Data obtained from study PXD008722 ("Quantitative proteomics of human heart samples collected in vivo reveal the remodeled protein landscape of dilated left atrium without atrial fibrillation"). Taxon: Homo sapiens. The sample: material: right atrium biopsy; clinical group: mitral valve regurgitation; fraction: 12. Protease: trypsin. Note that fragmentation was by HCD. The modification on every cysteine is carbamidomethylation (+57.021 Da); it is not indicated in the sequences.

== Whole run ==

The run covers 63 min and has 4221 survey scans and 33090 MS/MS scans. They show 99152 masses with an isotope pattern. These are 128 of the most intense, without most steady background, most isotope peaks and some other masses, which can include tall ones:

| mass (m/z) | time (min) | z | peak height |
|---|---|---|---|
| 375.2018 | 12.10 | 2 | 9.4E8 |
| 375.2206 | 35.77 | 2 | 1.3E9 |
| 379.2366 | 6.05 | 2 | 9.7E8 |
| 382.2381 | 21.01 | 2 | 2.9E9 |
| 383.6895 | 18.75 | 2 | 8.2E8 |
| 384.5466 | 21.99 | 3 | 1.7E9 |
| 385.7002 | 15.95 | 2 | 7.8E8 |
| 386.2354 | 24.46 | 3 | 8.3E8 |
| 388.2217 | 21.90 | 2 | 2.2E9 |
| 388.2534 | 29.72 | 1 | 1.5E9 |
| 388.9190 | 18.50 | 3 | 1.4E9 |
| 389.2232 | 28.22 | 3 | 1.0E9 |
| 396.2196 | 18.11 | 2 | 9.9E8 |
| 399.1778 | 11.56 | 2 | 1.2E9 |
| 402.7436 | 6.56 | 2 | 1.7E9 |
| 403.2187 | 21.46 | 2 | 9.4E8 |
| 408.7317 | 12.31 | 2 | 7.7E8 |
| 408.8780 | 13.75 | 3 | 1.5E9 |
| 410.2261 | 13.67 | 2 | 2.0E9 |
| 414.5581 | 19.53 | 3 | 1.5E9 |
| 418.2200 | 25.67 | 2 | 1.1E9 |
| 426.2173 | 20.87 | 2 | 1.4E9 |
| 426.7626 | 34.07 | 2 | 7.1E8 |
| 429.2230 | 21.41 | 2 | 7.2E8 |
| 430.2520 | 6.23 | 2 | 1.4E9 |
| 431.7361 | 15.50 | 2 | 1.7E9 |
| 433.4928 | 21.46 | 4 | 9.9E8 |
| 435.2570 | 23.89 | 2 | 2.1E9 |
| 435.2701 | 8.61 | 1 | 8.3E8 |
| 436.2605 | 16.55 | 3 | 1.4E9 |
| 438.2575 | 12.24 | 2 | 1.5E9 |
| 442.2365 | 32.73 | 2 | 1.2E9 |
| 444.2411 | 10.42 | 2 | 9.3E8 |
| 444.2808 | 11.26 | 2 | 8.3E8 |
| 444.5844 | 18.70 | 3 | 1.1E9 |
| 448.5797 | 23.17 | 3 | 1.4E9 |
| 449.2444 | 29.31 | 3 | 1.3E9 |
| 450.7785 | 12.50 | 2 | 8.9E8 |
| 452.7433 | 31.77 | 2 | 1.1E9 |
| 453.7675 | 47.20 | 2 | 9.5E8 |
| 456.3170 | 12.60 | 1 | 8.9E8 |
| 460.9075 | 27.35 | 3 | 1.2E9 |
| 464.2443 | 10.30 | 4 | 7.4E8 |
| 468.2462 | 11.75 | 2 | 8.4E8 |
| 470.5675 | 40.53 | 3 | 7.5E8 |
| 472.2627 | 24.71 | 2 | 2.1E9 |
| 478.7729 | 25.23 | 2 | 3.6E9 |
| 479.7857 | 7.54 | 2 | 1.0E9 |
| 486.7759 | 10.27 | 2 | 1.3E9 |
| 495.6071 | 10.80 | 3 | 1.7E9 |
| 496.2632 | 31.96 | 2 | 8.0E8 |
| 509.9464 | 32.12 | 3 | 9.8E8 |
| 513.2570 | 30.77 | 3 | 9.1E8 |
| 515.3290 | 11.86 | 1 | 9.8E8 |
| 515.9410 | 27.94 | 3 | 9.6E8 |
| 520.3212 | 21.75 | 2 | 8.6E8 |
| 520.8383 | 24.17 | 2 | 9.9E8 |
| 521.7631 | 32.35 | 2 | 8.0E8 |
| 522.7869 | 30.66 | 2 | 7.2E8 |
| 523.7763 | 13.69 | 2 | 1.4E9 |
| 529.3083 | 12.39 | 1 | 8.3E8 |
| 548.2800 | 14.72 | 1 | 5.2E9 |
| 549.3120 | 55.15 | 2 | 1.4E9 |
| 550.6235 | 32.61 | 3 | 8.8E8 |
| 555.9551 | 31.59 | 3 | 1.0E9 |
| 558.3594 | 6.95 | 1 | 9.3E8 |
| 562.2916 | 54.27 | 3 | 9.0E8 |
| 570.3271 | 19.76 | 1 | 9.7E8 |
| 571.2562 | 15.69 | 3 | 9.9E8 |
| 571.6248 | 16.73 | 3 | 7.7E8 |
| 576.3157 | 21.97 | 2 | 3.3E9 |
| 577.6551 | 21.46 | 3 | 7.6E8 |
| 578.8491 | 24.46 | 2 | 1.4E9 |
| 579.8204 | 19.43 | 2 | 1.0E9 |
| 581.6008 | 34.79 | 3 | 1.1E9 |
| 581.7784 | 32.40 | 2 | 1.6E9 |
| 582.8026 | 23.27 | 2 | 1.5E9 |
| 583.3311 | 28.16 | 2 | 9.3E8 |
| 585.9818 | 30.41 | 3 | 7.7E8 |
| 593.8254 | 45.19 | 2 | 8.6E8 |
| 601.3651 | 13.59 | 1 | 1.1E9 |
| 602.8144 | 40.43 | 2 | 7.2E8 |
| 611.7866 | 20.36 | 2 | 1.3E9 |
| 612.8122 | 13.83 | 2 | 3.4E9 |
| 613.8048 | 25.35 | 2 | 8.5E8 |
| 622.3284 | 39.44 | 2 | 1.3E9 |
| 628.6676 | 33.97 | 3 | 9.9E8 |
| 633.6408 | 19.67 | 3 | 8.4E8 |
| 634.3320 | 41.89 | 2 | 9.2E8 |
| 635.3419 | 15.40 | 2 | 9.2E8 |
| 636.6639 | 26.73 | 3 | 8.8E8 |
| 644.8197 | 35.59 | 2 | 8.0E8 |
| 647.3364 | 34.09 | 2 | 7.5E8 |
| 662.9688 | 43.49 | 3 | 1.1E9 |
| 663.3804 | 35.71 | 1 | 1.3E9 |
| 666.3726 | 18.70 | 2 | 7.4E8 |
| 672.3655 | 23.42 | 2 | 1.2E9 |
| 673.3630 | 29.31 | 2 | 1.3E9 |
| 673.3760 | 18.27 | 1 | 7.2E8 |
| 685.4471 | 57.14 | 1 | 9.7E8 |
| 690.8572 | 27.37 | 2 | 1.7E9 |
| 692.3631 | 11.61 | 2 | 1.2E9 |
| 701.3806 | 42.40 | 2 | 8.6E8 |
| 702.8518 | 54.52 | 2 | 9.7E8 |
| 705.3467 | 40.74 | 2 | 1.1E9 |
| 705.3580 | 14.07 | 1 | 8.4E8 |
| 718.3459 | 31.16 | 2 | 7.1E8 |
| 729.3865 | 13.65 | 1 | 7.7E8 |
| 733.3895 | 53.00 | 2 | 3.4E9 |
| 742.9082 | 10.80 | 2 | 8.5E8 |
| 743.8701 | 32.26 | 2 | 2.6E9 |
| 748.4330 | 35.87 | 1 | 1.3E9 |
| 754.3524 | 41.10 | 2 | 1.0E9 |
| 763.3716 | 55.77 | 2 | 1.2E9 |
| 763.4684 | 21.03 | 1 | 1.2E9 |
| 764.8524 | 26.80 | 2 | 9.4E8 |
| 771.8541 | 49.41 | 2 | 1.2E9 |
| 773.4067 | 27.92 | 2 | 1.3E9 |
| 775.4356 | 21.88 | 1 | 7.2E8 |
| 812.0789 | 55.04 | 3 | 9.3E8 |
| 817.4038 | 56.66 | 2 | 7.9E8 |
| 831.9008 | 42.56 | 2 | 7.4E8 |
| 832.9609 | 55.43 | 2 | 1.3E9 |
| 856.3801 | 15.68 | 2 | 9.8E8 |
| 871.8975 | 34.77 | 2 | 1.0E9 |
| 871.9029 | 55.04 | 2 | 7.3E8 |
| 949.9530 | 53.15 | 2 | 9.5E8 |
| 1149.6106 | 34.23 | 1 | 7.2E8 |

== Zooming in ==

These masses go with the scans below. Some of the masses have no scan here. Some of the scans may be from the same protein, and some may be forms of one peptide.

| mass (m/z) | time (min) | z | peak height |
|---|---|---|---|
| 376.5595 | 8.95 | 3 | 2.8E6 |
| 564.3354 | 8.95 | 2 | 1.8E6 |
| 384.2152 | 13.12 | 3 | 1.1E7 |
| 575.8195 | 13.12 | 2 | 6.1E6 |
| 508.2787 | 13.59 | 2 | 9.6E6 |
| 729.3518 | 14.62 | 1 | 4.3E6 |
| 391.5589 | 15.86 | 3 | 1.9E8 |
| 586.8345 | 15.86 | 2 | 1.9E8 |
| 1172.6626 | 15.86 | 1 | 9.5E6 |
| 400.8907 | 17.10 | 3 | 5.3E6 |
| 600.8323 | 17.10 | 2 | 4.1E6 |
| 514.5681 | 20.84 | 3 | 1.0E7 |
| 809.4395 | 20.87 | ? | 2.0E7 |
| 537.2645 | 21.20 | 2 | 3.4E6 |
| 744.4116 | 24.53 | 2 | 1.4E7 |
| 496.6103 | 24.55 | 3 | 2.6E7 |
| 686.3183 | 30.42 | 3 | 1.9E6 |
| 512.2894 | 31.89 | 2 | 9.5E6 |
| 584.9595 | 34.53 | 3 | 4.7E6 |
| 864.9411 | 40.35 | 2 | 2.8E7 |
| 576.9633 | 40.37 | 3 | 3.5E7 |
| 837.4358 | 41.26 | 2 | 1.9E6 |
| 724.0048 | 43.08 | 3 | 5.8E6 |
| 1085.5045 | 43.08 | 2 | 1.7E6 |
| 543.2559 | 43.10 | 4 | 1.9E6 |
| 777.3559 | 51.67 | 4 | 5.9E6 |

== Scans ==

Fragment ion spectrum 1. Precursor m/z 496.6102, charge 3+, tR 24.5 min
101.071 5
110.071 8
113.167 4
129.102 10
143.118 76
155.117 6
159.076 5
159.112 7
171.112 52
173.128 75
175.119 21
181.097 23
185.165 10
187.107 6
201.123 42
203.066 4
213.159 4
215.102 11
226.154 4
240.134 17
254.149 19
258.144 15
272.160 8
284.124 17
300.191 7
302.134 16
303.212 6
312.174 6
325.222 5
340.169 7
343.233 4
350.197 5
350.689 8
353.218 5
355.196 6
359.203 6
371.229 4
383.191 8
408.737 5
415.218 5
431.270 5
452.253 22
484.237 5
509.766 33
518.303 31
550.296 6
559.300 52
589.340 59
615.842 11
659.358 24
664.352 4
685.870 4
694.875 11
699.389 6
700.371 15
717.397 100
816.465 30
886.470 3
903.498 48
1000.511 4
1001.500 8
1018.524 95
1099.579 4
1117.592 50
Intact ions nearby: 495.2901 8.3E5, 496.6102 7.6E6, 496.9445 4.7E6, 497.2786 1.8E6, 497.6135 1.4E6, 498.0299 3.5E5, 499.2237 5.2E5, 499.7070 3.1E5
ID: VASIVDSVQASQKR
Estimated probability: 99%
Lower-ranked matches: none close
From: Caveolae-associated protein 4 (CAVIN4, Q5BKX8)
Peak assignments: 101.071 is Imm-Q; 143.118 is a2+; 159.076 is internal AS; 159.112 is internal SV-CO; 171.112 is b2+; 173.128 is internal SI-CO; 175.119 is y1+; 185.165 is internal IV-CO; 187.107 is internal SV; 201.123 is internal SI; 203.066 is internal DS; 213.159 is internal IV; 215.102 is internal VD; 240.134 is b3-H2O+; 254.149 is internal ASI-H2O; 258.144 is b3+; 272.160 is internal ASI; 284.124 is internal VDS-H2O; 300.191 is internal SIV; 302.134 is internal VDS; 303.212 is y2+; 343.233 is a4+; 350.197 is y6-H2O++; 350.689 is y6-NH3++; 353.218 is b4-H2O+; 359.203 is y6++; 371.229 is b4+; 408.737 is y7++; 415.218 is internal SIVD; 431.270 is y3+; 452.253 is y8++; 509.766 is y9++; 518.303 is y4+; 550.296 is y10-H2O++; 559.300 is y10++; 589.340 is y5+; 615.842 is y11++; 659.358 is y12++; 685.870 is y13-H2O++; 694.875 is y13++; 699.389 is y6-H2O+; 700.371 is y6-NH3+; 717.397 is y6+; 816.465 is y7+; 886.470 is y8-NH3+; 903.498 is y8+; 1000.511 is y9-H2O+; 1001.500 is y9-NH3+; 1018.524 is y9+; 1099.579 is y10-H2O+; 1117.592 is y10+

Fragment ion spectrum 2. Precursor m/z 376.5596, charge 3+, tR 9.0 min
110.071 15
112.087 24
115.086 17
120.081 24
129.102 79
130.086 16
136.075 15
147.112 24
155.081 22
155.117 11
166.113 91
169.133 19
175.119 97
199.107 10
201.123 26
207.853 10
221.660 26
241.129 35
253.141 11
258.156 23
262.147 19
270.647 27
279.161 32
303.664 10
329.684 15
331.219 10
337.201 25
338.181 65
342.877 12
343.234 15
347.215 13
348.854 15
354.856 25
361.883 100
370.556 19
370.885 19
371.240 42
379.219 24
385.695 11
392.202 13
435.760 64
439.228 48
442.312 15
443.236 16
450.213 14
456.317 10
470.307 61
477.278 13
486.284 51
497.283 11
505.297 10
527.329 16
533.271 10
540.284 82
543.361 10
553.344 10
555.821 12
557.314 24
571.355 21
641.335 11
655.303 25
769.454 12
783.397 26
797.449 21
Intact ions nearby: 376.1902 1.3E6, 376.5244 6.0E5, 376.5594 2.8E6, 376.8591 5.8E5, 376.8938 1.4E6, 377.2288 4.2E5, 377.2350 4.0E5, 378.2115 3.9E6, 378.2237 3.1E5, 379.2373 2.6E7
ID: TRIVTPERR
Estimated probability: 99%
Lower-ranked matches: none close
From: Caveolae-associated protein 4 (CAVIN4, Q5BKX8)
Peak assignments: 112.087 is Imm-R-NH3; 166.113 is y2++; 175.119 is y1+; 199.107 is internal TP; 201.123 is internal VT; 241.129 is b2-NH3+; 258.156 is b2+; 270.647 is y4-NH3++; 279.161 is y4++; 329.684 is y5++; 331.219 is y2+; 342.877 is y8+++; 370.556 is prec-H2O+++; 370.885 is prec-NH3+++; 371.240 is b3+; 379.219 is y6++; 435.760 is y7++; 442.312 is a4+; 443.236 is y3-NH3+; 470.307 is b4+; 477.278 is b8++; 505.297 is y8-NH3++; 540.284 is y4-NH3+; 543.361 is a5+; 553.344 is b5-H2O+; 557.314 is y4+; 571.355 is b5+; 641.335 is y5-NH3+; 769.454 is a7+; 797.449 is b7+

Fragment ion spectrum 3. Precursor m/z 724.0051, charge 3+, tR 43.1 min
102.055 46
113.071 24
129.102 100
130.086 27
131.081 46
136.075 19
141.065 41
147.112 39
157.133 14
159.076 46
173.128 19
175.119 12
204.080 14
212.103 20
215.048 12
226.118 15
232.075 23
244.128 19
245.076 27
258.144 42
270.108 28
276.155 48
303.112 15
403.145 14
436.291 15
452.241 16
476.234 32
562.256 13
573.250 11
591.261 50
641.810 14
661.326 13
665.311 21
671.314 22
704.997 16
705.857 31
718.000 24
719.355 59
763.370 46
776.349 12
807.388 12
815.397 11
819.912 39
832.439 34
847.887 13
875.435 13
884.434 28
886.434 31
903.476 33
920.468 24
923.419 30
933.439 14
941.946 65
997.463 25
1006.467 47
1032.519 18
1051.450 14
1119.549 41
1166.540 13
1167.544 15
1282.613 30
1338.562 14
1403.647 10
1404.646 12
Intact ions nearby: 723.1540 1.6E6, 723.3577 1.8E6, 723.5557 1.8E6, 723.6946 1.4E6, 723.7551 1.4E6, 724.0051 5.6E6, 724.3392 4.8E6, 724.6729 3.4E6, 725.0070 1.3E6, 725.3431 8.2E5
ID: GTEDELDKYSEALKDAQ[Deamidated]EK
Estimated probability: 98%
Lower-ranked matches: none close
From: Tropomyosin alpha-1 chain (TPM1, P09493) (or a close relative)
Peak assignments: 102.055 is Imm-E; 129.102 is y1-H2O+; 130.086 is y1-NH3+; 131.081 is a2+; 136.075 is Imm-Y; 141.065 is b2-H2O+; 147.112 is y1+; 159.076 is b2+; 244.128 is internal DK; 245.076 is internal ED; 258.144 is y2-H2O+; 270.108 is b3-H2O+; 276.155 is y2+; 403.145 is b4+; 452.241 is y8++; 476.234 is y4+; 573.250 is y5-H2O+; 591.261 is y5+; 641.810 is y11++; 671.314 is y17+++; 704.997 is y18+++; 705.857 is y12++; 718.000 is prec-H2O+++; 719.355 is y6+; 763.370 is y13++; 819.912 is y14++; 832.439 is y7+; 847.887 is b15++; 875.435 is y15-H2O++; 884.434 is y15++; 903.476 is y8+; 933.439 is y16-NH3++; 941.946 is y16++; 997.463 is y17-H2O++; 1006.467 is y17++; 1032.519 is y9+; 1051.450 is b9+; 1119.549 is y10+; 1282.613 is y11+; 1338.562 is b12+

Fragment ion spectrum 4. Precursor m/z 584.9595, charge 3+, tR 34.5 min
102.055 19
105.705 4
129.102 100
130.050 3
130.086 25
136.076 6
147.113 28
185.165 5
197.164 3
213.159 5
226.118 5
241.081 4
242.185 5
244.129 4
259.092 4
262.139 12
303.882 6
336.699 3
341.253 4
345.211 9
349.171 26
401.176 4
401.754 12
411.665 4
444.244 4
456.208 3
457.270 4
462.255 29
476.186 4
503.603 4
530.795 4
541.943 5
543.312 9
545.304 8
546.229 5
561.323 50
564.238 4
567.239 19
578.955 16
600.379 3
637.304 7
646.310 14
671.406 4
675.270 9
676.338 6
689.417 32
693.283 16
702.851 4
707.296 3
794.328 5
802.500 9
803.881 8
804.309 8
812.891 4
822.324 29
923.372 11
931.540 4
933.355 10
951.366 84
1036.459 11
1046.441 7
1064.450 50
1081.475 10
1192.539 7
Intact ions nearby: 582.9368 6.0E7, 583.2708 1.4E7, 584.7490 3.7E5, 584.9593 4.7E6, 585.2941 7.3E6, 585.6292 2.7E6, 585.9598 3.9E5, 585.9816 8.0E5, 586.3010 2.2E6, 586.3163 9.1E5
ID: EDRYEEEIKVLSDK
Estimated probability: 99%
Lower-ranked matches: none close
From: Tropomyosin alpha-1 chain (TPM1, P09493)
Peak assignments: 102.055 is a1+; 129.102 is y1-H2O+; 130.086 is y1-NH3+; 136.076 is Imm-Y; 147.113 is y1+; 185.165 is internal VL-CO; 213.159 is internal VL; 241.081 is internal EE-H2O; 242.185 is internal IK; 244.129 is y2-H2O+; 259.092 is internal EE; 262.139 is y2+; 336.699 is y6-NH3++; 341.253 is internal IKV; 345.211 is y6++; 349.171 is y3+; 401.176 is b3+; 401.754 is y7++; 411.665 is b6++; 444.244 is y4-H2O+; 457.270 is y8-H2O++; 462.255 is y4+; 476.186 is b7++; 503.603 is y12+++; 530.795 is y9++; 541.943 is y13+++; 543.312 is y5-H2O+; 546.229 is b4-H2O+; 561.323 is y5+; 564.238 is b4+; 578.955 is prec-H2O+++; 637.304 is b10-H2O++; 646.310 is b10++; 671.406 is y6-H2O+; 675.270 is b5-H2O+; 689.417 is y6+; 693.283 is b5+; 702.851 is b11++; 794.328 is a6+; 802.500 is y7+; 803.881 is b13++; 804.309 is b6-H2O+; 822.324 is b6+; 923.372 is a7+; 931.540 is y8+; 933.355 is b7-H2O+; 951.366 is b7+; 1036.459 is a8+; 1046.441 is b8-H2O+; 1064.450 is b8+; 1192.539 is b9+

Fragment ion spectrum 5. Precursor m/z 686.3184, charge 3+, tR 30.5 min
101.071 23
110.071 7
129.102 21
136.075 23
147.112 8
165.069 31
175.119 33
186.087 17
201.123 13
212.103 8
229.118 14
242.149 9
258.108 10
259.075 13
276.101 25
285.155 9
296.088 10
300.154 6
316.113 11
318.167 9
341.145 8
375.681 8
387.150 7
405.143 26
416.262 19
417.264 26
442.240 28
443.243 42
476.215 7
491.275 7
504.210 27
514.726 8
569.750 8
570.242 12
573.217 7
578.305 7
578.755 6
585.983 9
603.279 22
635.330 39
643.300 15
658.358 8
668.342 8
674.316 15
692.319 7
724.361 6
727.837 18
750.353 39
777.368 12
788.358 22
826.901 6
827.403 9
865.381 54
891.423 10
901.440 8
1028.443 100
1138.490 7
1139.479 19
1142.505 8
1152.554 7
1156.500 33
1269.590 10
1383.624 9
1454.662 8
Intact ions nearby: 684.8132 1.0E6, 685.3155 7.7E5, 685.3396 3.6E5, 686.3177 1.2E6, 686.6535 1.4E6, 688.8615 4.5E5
ID: M[Oxidation]QEVVANLQYDDGSGMKR
Estimated probability: 99%
Lower-ranked matches: none close
From: DNA damage-binding protein 1 (DDB1, Q16531)
Peak assignments: 101.071 is Imm-Q; 136.075 is Imm-Y; 175.119 is y1+; 186.087 is internal AN; 201.123 is internal EV-CO; 212.103 is b2-CH4SO+; 229.118 is internal EV; 242.149 is internal LQ; 258.108 is internal QE; 259.075 is b2-NH3+; 276.101 is b2+; 285.155 is internal VAN; 318.167 is y6++; 341.145 is b3-CH4SO+; 375.681 is y7++; 405.143 is b3+; 476.215 is a4+; 491.275 is y4+; 504.210 is b4+; 514.726 is y9++; 569.750 is y10-H2O++; 570.242 is y10-NH3++; 578.305 is y5+; 578.755 is y10++; 603.279 is b5+; 635.330 is y6+; 674.316 is b6+; 692.319 is y12++; 724.361 is b7-CH4SO+; 727.837 is y13++; 750.353 is y7+; 777.368 is y14++; 788.358 is b7+; 826.901 is y15++; 827.403 is y15++ 13C; 865.381 is y8+; 891.423 is y16++; 901.440 is b8+; 1028.443 is y9+; 1138.490 is y10-H2O+; 1139.479 is y10-NH3+; 1156.500 is y10+; 1269.590 is y11+; 1383.624 is y12+; 1454.662 is y13+

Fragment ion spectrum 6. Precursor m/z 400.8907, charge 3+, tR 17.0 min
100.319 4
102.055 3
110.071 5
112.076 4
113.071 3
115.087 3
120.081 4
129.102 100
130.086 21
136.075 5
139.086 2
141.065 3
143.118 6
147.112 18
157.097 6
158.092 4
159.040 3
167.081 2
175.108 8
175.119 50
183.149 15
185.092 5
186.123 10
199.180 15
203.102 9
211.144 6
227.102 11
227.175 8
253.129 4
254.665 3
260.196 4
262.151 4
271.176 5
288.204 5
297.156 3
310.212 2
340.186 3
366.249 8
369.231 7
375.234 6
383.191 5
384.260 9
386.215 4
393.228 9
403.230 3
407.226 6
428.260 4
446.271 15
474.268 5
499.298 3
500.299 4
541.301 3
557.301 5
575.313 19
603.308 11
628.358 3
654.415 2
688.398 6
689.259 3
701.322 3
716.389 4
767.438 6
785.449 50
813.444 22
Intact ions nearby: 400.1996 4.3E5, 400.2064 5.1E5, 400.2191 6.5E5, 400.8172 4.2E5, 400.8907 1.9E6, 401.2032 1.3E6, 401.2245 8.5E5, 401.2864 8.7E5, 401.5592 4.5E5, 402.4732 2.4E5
ID: TTGK[Formyl]PIEASIR
Estimated probability: 70%
Lower-ranked matches: [Formyl]-TTGKPIEASIR [10%]; another sequence or form [20%]
From: Annexin A6 (ANXA6, P08133), if the peptide is right
Peak assignments, assuming the first: 102.055 is Imm-E; 158.092 is y1-NH3+; 175.108 is a2+; 175.119 is y1+; 185.092 is b2-H2O+; 203.102 is b2+; 271.176 is y2-NH3+; 288.204 is y2+; 340.186 is internal PIE; 375.234 is y3+; 393.228 is y7++; 428.260 is y4-H2O+; 446.271 is y4+; 541.301 is y10-H2O++; 557.301 is y5-H2O+; 575.313 is y5+; 688.398 is y6+; 767.438 is y7-H2O+; 785.449 is y7+

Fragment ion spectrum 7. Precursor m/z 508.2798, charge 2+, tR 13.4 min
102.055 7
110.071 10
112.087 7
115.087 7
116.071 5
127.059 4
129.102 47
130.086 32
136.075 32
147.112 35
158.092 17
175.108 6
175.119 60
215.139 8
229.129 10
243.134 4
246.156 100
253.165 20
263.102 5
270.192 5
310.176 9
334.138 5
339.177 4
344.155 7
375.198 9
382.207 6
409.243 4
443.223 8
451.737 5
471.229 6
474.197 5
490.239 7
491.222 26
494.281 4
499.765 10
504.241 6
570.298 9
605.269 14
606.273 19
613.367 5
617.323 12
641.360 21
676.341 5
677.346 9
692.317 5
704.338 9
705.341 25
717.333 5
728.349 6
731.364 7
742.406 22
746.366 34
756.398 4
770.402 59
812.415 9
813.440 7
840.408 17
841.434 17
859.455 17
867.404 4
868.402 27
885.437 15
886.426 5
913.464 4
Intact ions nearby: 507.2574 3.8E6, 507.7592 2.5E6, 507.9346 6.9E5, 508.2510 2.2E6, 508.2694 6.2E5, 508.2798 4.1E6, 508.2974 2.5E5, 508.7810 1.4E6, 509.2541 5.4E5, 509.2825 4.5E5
ID: LRELEEAR
Estimated probability: 99%
Lower-ranked matches: none close
From: KN motif and ankyrin repeat domain-containing protein 3 (KANK3, Q6NY19) (or a close relative)
Peak assignments: 102.055 is Imm-E; 112.087 is Imm-R-NH3; 158.092 is y1-NH3+; 175.119 is y1+; 215.139 is internal EL-CO; 229.129 is y2-NH3+; 243.134 is internal EL; 246.156 is y2+; 253.165 is b2-NH3+; 270.192 is b2+; 375.198 is y3+; 382.207 is b3-NH3+; 443.223 is y7-NH3++; 451.737 is y7++; 499.765 is prec-NH3++; 504.241 is y4+; 613.367 is a5+; 617.323 is y5+; 641.360 is b5+; 728.349 is y6-H2O+; 742.406 is a6+; 746.366 is y6+; 770.402 is b6+; 813.440 is a7+; 841.434 is b7+; 885.437 is y7-NH3+

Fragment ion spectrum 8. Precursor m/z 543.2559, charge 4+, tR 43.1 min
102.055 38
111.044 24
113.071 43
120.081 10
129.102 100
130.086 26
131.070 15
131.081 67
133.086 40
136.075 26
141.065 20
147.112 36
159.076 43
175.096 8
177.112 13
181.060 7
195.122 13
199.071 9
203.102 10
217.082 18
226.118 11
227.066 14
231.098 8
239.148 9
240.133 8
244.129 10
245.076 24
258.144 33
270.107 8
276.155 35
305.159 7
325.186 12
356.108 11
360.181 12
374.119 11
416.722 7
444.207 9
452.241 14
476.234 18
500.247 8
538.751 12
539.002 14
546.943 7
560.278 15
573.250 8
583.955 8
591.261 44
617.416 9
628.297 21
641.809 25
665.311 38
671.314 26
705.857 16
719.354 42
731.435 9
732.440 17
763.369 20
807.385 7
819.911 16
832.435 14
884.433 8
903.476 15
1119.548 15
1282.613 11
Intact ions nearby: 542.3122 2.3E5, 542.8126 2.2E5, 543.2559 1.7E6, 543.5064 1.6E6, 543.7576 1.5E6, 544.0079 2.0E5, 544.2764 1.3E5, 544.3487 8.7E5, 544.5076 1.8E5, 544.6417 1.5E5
The same neutral mass as scan 3, at another charge and at about the same time. The peaks in common include that scan's y10+, y11+, y11++, y12++, y13++, y14++, y15++ and y17+++.
ID: GTEDELDKYSEALKDAQ[Deamidated]EK
Estimated probability: 98%
Lower-ranked matches: none close
From: Tropomyosin alpha-1 chain (TPM1, P09493) (or a close relative)
Peak assignments: 102.055 is Imm-E; 129.102 is y1-H2O+; 130.086 is y1-NH3+; 131.081 is a2+; 136.075 is Imm-Y; 141.065 is b2-H2O+; 147.112 is y1+; 159.076 is b2+; 199.071 is internal SE-H2O; 203.102 is y3++; 217.082 is internal SE; 227.066 is internal ED-H2O; 231.098 is internal TE; 244.129 is internal DK; 245.076 is internal ED; 258.144 is y2-H2O+; 270.107 is b3-H2O+; 276.155 is y2+; 356.108 is internal EDE-H2O; 360.181 is y6++; 374.119 is internal EDE; 416.722 is y7++; 444.207 is internal KDAQ[Deamidated]; 452.241 is y8++; 476.234 is y4+; 538.751 is prec-H2O++++; 539.002 is prec-NH3++++; 546.943 is y14+++; 560.278 is y10++; 573.250 is y5-H2O+; 591.261 is y5+; 628.297 is y16+++; 641.809 is y11++; 671.314 is y17+++; 705.857 is y12++; 719.354 is y6+; 763.369 is y13++; 819.911 is y14++; 832.435 is y7+; 884.433 is y15++; 903.476 is y8+; 1119.548 is y10+; 1282.613 is y11+

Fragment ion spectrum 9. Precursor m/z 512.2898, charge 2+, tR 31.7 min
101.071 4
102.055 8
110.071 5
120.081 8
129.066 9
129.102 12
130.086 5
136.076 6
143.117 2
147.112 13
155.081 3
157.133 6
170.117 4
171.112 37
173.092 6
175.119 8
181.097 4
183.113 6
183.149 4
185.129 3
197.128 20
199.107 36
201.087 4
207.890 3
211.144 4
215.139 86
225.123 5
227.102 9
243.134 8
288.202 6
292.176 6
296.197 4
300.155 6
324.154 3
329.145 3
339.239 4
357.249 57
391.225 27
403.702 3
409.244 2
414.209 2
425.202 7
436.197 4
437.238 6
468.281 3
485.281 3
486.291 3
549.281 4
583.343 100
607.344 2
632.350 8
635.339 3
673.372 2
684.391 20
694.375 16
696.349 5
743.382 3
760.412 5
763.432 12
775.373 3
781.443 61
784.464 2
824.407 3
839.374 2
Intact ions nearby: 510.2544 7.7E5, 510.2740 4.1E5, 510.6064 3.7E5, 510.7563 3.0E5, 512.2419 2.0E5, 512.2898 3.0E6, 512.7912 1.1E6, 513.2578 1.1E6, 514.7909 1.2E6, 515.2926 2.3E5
ID: EIPTPEPLK
Estimated probability: 99%
Lower-ranked matches: none close
From: Caveolae-associated protein 4 (CAVIN4, Q5BKX8)
Peak assignments: 102.055 is a1+; 129.102 is y1-H2O+; 130.086 is y1-NH3+; 147.112 is y1+; 171.112 is internal PT-CO; 181.097 is internal PT-H2O; 183.149 is internal IP-CO; 199.107 is internal PT; 211.144 is internal IP; 215.139 is a2+; 225.123 is b2-H2O+; 227.102 is internal PE; 243.134 is b2+; 292.176 is y5++; 324.154 is internal PEP; 339.239 is y3-H2O+; 357.249 is y3+; 391.225 is y7++; 409.244 is internal IPTP; 425.202 is internal PTPE; 437.238 is internal PEPL; 468.281 is y4-H2O+; 486.291 is y4+; 583.343 is y5+; 635.339 is internal PTPEPL; 684.391 is y6+; 763.432 is y7-H2O+; 781.443 is y7+

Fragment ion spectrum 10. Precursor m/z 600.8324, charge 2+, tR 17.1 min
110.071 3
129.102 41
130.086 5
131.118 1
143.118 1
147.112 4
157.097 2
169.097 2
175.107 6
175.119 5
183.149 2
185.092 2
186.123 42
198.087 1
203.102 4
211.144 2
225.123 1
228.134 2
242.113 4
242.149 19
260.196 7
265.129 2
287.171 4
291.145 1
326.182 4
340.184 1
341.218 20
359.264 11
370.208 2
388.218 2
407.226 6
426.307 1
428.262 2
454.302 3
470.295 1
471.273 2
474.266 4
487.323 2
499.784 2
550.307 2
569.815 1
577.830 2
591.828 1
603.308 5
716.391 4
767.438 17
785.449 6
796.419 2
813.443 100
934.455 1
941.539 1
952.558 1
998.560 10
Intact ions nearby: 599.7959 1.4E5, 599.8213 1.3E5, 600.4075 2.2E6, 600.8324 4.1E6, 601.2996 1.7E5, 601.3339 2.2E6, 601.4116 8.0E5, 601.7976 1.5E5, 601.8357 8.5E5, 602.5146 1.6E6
ID: TTGKPIEAS[Formyl]IR
Estimated probability: 85%
Lower-ranked matches: another sequence or form [15%]
From: Annexin A6 (ANXA6, P08133)
Peak assignments: 175.107 is a2+; 175.119 is y1+; 183.149 is internal PI-CO; 185.092 is b2-H2O+; 186.123 is internal GK; 203.102 is b2+; 211.144 is internal PI; 242.113 is b3-H2O+; 287.171 is internal TGK; 340.184 is internal PIE; 370.208 is b4-H2O+; 388.218 is b4+; 407.226 is y7++; 471.273 is y8++; 474.266 is y4+; 499.784 is y9++; 550.307 is y10++; 591.828 is prec-H2O++; 603.308 is y5+; 716.391 is y6+; 796.419 is y7-NH3+; 813.443 is y7+; 941.539 is y8+; 998.560 is y9+

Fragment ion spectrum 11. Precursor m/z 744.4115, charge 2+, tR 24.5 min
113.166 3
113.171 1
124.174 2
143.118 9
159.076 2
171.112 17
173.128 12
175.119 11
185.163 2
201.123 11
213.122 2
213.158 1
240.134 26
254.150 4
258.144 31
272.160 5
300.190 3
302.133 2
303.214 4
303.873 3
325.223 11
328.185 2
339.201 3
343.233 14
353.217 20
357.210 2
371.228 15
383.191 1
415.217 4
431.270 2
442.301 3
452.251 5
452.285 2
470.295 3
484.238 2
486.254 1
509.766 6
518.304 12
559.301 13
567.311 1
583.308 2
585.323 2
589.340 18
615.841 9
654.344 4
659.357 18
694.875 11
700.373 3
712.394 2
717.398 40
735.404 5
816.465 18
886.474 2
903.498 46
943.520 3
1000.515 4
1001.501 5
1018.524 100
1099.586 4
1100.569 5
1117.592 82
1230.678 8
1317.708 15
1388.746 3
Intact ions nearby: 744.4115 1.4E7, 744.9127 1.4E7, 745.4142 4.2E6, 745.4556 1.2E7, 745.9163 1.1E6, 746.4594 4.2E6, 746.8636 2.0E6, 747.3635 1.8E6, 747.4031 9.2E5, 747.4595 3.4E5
Same neutral mass as scan 1, in a different charge state and at about the same time. Recurring here: scan 1's y8++, y9+, y9++, y10+, y10++, y11++, y12++ and y13++.
ID: VASIVDSVQASQKR
Estimated probability: 99%
Lower-ranked matches: none close
From: Caveolae-associated protein 4 (CAVIN4, Q5BKX8)
Peak assignments: 143.118 is a2+; 159.076 is internal AS; 171.112 is b2+; 173.128 is internal SI-CO; 175.119 is y1+; 185.163 is internal IV-CO; 201.123 is internal SI; 213.158 is internal IV; 240.134 is b3-H2O+; 254.150 is internal ASI-H2O; 258.144 is b3+; 272.160 is internal ASI; 300.190 is internal SIV; 302.133 is internal VDS; 303.214 is y2+; 328.185 is internal IVD; 343.233 is a4+; 353.217 is b4-H2O+; 371.228 is b4+; 415.217 is internal SIVD; 431.270 is y3+; 442.301 is a5+; 452.251 is y8++; 452.285 is b5-H2O+; 470.295 is b5+; 509.766 is y9++; 518.304 is y4+; 559.301 is y10++; 567.311 is b6-H2O+; 585.323 is b6+; 589.340 is y5+; 615.841 is y11++; 654.344 is b7-H2O+; 659.357 is y12++; 694.875 is y13++; 700.373 is y6-NH3+; 717.398 is y6+; 735.404 is prec-H2O++; 816.465 is y7+; 886.474 is y8-NH3+; 903.498 is y8+; 1000.515 is y9-H2O+; 1001.501 is y9-NH3+; 1018.524 is y9+; 1099.586 is y10-H2O+; 1100.569 is y10-NH3+; 1117.592 is y10+; 1230.678 is y11+; 1317.708 is y12+; 1388.746 is y13+

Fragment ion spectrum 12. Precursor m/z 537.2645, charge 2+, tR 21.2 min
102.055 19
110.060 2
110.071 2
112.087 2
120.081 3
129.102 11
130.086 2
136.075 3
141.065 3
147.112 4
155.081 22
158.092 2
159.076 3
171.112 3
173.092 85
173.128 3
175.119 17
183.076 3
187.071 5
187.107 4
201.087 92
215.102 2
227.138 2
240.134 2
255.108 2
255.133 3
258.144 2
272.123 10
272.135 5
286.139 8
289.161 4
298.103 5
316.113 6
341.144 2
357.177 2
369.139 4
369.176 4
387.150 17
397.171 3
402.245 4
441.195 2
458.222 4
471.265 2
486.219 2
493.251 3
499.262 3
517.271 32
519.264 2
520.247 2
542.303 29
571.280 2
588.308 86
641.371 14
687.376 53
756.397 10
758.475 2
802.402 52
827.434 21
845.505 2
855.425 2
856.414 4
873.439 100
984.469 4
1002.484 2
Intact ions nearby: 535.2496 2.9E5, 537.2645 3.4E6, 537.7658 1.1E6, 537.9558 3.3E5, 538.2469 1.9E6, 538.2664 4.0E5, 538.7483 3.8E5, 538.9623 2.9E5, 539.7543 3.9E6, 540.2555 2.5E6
ID: AEADVAS[Formyl]LNR
Estimated probability: 90%
Lower-ranked matches: none close
From: Tropomyosin alpha-1 chain (TPM1, P09493) (or a close relative)
Peak assignments: 102.055 is Imm-E; 112.087 is Imm-R-NH3; 158.092 is y1-NH3+; 159.076 is internal AD-CO; 171.112 is internal VA; 173.092 is a2+; 175.119 is y1+; 183.076 is b2-H2O+; 187.071 is internal AD; 187.107 is internal DV-CO; 201.087 is b2+; 215.102 is internal DV; 272.123 is b3+; 272.135 is y2-NH3+; 286.139 is internal ADV; 289.161 is y2+; 298.103 is internal EAD-H2O; 316.113 is internal EAD; 357.177 is internal ADVA; 369.139 is b4-H2O+; 387.150 is b4+; 402.245 is y3+; 458.222 is a5+; 486.219 is b5+; 499.262 is y4-H2O+; 517.271 is y4+; 571.280 is y5-NH3+; 588.308 is y5+; 687.376 is y6+; 802.402 is y7+; 855.425 is y8-H2O+; 856.414 is y8-NH3+; 873.439 is y8+; 984.469 is y9-H2O+; 1002.484 is y9+

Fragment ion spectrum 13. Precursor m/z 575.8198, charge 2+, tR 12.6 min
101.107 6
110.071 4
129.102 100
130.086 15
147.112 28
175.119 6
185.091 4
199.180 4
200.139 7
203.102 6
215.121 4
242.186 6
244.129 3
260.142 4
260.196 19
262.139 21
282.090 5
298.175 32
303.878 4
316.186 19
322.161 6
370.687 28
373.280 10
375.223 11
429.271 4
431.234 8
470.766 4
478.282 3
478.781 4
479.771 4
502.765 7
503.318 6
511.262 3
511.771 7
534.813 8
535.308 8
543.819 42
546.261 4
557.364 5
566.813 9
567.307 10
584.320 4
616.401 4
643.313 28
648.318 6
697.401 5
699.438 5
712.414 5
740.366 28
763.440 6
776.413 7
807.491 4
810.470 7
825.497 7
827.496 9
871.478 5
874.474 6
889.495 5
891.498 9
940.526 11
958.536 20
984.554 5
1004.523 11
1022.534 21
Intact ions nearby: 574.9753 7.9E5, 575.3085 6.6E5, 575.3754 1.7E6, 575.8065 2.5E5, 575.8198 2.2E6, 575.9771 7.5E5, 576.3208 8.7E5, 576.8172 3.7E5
ID: KMQM[Oxidation]LKLDK
Estimated probability: 99%
Lower-ranked matches: none close
From: Tropomyosin alpha-1 chain (TPM1, P09493) (or a close relative)
Peak assignments: 101.107 is a1+; 129.102 is y1-H2O+; 130.086 is y1-NH3+; 147.112 is y1+; 244.129 is y2-H2O+; 260.142 is b2+; 262.139 is y2+; 375.223 is y3+; 479.771 is y8-CH4SO++; 502.765 is b8++; 503.318 is y4+; 511.771 is y8++; 543.819 is prec-CH4SO++; 566.813 is prec-H2O++; 567.307 is prec-NH3++; 584.320 is b5-CH4SO+; 616.401 is y5+; 648.318 is b5+; 699.438 is y6-CH4SO+; 712.414 is b6-CH4SO+; 763.440 is y6+; 776.413 is b6+; 825.497 is b7-CH4SO+; 827.496 is y7-CH4SO+; 874.474 is y7-NH3+; 889.495 is b7+; 891.498 is y7+; 940.526 is b8-CH4SO+; 958.536 is y8-CH4SO+; 1004.523 is b8+; 1022.534 is y8+
Probable co-eluting peptide: AKIQDKEGIPPDQQR, charge 3, m/z 574.98; its peaks: 175.119 is y1+; 200.139 is b2+; 431.234 is y3+; 546.261 is y4+; 643.313 is y5+; 740.366 is y6+

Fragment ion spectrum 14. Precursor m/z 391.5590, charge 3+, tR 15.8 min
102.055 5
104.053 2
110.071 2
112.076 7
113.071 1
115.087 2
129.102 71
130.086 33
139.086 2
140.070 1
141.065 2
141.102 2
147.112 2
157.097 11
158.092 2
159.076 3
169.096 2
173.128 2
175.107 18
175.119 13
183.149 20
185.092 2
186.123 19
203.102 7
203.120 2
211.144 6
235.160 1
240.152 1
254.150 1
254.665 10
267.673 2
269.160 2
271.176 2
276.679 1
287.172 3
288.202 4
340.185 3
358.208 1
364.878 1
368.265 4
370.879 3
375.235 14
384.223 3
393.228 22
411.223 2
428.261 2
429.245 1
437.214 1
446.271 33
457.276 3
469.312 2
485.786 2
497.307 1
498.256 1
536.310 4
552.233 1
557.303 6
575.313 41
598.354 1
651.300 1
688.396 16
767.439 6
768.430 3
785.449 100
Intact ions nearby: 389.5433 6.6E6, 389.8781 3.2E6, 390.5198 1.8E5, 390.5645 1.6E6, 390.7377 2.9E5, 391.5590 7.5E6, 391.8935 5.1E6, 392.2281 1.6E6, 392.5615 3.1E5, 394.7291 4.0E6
Against scan 10, this peptide measures about 28.00 Da lighter. The peaks in common include scan 10's b2+ and y1+. Shifted by that mass, divided by the ion's charge: scan 10's y4+ to 446.271, y5+ to 575.313, y6+ to 688.396, y7+ to 785.449, y7++ to 393.228.
ID: TTGKPIEASIR
Estimated probability: 99%
Lower-ranked matches: none close
From: Annexin A6 (ANXA6, P08133)
Peak assignments: 102.055 is Imm-E; 141.065 is internal TG-H2O; 158.092 is y1-NH3+; 159.076 is internal TG; 175.107 is a2+; 175.119 is y1+; 183.149 is internal PI-CO; 185.092 is b2-H2O+; 186.123 is internal GK; 203.102 is b2+; 211.144 is internal PI; 269.160 is internal TGK-H2O; 271.176 is y2-NH3+; 287.172 is internal TGK; 288.202 is y2+; 340.185 is internal PIE; 358.208 is y3-NH3+; 375.235 is y3+; 384.223 is y7-H2O++; 393.228 is y7++; 411.223 is internal PIEA; 428.261 is y4-H2O+; 429.245 is y4-NH3+; 446.271 is y4+; 457.276 is y8++; 485.786 is y9++; 498.256 is internal PIEAS; 536.310 is y10++; 557.303 is y5-H2O+; 575.313 is y5+; 598.354 is b6+; 688.396 is y6+; 767.439 is y7-H2O+; 768.430 is y7-NH3+; 785.449 is y7+

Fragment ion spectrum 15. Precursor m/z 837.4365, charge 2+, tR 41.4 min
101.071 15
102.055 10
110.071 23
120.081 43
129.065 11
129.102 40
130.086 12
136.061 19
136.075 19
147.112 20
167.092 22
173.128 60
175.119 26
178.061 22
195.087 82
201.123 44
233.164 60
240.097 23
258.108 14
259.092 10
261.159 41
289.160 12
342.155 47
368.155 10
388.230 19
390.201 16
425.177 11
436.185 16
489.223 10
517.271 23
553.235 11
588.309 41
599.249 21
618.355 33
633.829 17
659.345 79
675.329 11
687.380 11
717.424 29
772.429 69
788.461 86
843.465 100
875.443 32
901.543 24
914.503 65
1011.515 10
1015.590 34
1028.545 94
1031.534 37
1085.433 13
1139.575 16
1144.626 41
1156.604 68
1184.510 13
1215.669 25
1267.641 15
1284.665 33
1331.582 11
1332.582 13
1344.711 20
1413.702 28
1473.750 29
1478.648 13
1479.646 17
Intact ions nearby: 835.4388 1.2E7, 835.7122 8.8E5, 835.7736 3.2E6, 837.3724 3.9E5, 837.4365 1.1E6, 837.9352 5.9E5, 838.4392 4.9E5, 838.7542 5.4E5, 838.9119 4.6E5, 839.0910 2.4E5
ID: FLEQQNAALAAEVNR
Estimated probability: 90%
Lower-ranked matches: none close
From: Desmin (DES, P17661)
Peak assignments: 101.071 is Imm-Q; 102.055 is Imm-E; 120.081 is Imm-F; 175.119 is y1+; 233.164 is a2+; 240.097 is internal EQ-H2O; 258.108 is internal EQ; 261.159 is b2+; 289.160 is y2+; 388.230 is y3+; 390.201 is b3+; 517.271 is y4+; 588.309 is y5+; 633.829 is y12-H2O++; 659.345 is y6+; 772.429 is y7+; 843.465 is y8+; 914.503 is y9+; 1011.515 is y10-NH3+; 1028.545 is y10+; 1139.575 is b11-H2O+; 1156.604 is y11+; 1267.641 is y12-NH3+; 1284.665 is y12+; 1413.702 is y13+

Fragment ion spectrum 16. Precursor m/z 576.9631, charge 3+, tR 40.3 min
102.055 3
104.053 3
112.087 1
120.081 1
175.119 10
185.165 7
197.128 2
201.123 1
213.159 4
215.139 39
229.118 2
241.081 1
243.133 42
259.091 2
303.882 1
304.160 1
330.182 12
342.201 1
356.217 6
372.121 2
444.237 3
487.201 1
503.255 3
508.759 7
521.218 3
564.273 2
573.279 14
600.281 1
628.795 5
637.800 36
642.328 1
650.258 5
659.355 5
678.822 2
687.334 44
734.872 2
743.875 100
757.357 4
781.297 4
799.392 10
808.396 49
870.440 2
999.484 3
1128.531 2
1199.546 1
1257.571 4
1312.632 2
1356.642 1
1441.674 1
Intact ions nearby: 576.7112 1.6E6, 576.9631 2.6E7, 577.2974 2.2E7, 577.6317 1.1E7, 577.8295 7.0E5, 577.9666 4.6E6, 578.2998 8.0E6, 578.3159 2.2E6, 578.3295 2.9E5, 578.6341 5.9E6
ID: IQ[Deamidated]LVEEELDRAQER
Estimated probability: 99%
Lower-ranked matches: none close
From: Tropomyosin alpha-1 chain (TPM1, P09493) (or a close relative)
Peak assignments: 102.055 is Imm-E; 112.087 is Imm-R-NH3; 175.119 is y1+; 185.165 is internal LV-CO; 201.123 is internal VE-CO; 213.159 is internal LV; 215.139 is a2+; 229.118 is internal VE; 241.081 is internal EE-H2O; 243.133 is b2+; 259.091 is internal EE; 304.160 is y2+; 330.182 is y5++; 342.201 is internal Q[Deamidated]LV; 356.217 is b3+; 444.237 is y7++; 487.201 is internal VEEE; 503.255 is y4+; 508.759 is y8++; 564.273 is y9-H2O++; 573.279 is y9++; 628.795 is y10-H2O++; 637.800 is y10++; 642.328 is y5-NH3+; 659.355 is y5+; 678.822 is y11-NH3++; 687.334 is y11++; 734.872 is y12-H2O++; 743.875 is y12++; 757.357 is y6-NH3+; 799.392 is y13-H2O++; 808.396 is y13++; 870.440 is y7-NH3+; 999.484 is y8-NH3+; 1128.531 is y9-NH3+; 1257.571 is y10-NH3+; 1356.642 is y11-NH3+

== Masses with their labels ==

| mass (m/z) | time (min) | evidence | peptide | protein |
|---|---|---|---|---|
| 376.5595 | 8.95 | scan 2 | TRIVTPERR | CAVIN4 |
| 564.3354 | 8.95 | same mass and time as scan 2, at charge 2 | TRIVTPERR | CAVIN4 |
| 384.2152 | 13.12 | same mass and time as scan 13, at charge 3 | KMQM[Oxidation]LKLDK | TPM1 (or a close relative) |
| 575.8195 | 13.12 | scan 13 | KMQM[Oxidation]LKLDK | TPM1 (or a close relative) |
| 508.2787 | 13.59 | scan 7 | LRELEEAR | KANK3 (or a close relative) |
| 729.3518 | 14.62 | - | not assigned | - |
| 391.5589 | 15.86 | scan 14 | TTGKPIEASIR | ANXA6 |
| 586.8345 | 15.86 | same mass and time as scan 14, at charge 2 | TTGKPIEASIR | ANXA6 |
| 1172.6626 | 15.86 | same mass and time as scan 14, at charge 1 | TTGKPIEASIR | ANXA6 |
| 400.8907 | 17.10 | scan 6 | TTGK[Formyl]PIEASIR (uncertain) | ANXA6, if the peptide is right |
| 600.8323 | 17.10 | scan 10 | TTGKPIEAS[Formyl]IR | ANXA6 |
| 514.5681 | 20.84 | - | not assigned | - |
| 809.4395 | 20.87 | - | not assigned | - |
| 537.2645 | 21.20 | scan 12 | AEADVAS[Formyl]LNR | TPM1 (or a close relative) |
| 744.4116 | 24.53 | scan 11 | VASIVDSVQASQKR | CAVIN4 |
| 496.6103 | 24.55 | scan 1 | VASIVDSVQASQKR | CAVIN4 |
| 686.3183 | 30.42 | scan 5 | M[Oxidation]QEVVANLQYDDGSGMKR | DDB1 |
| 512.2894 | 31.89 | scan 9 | EIPTPEPLK | CAVIN4 |
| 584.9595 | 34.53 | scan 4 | EDRYEEEIKVLSDK | TPM1 |
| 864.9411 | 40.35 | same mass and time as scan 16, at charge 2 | IQ[Deamidated]LVEEELDRAQER | TPM1 (or a close relative) |
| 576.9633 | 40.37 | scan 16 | IQ[Deamidated]LVEEELDRAQER | TPM1 (or a close relative) |
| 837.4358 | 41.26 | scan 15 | FLEQQNAALAAEVNR | DES |
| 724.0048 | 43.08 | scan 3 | GTEDELDKYSEALKDAQ[Deamidated]EK | TPM1 (or a close relative) |
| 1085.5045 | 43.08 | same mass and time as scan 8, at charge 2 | GTEDELDKYSEALKDAQ[Deamidated]EK | TPM1 (or a close relative) |
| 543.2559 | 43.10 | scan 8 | GTEDELDKYSEALKDAQ[Deamidated]EK | TPM1 (or a close relative) |
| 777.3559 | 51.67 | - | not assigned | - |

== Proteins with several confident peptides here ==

- Scans 1, 2, 9 and 11: 3 peptides of Caveolae-associated protein 4 (CAVIN4, Q5BKX8). These scans cover residues 40-53, 223-231 and 333-341 of its 364 residues.
- Scans 3, 4, 8, 12, 13 and 16: 5 peptides of Tropomyosin alpha-1 chain (TPM1, P09493). These scans cover residues 7-15, 52-70, 81-90, 92-105 and 218-231 of its 284 residues. 4 of the peptides could also come from a close relative.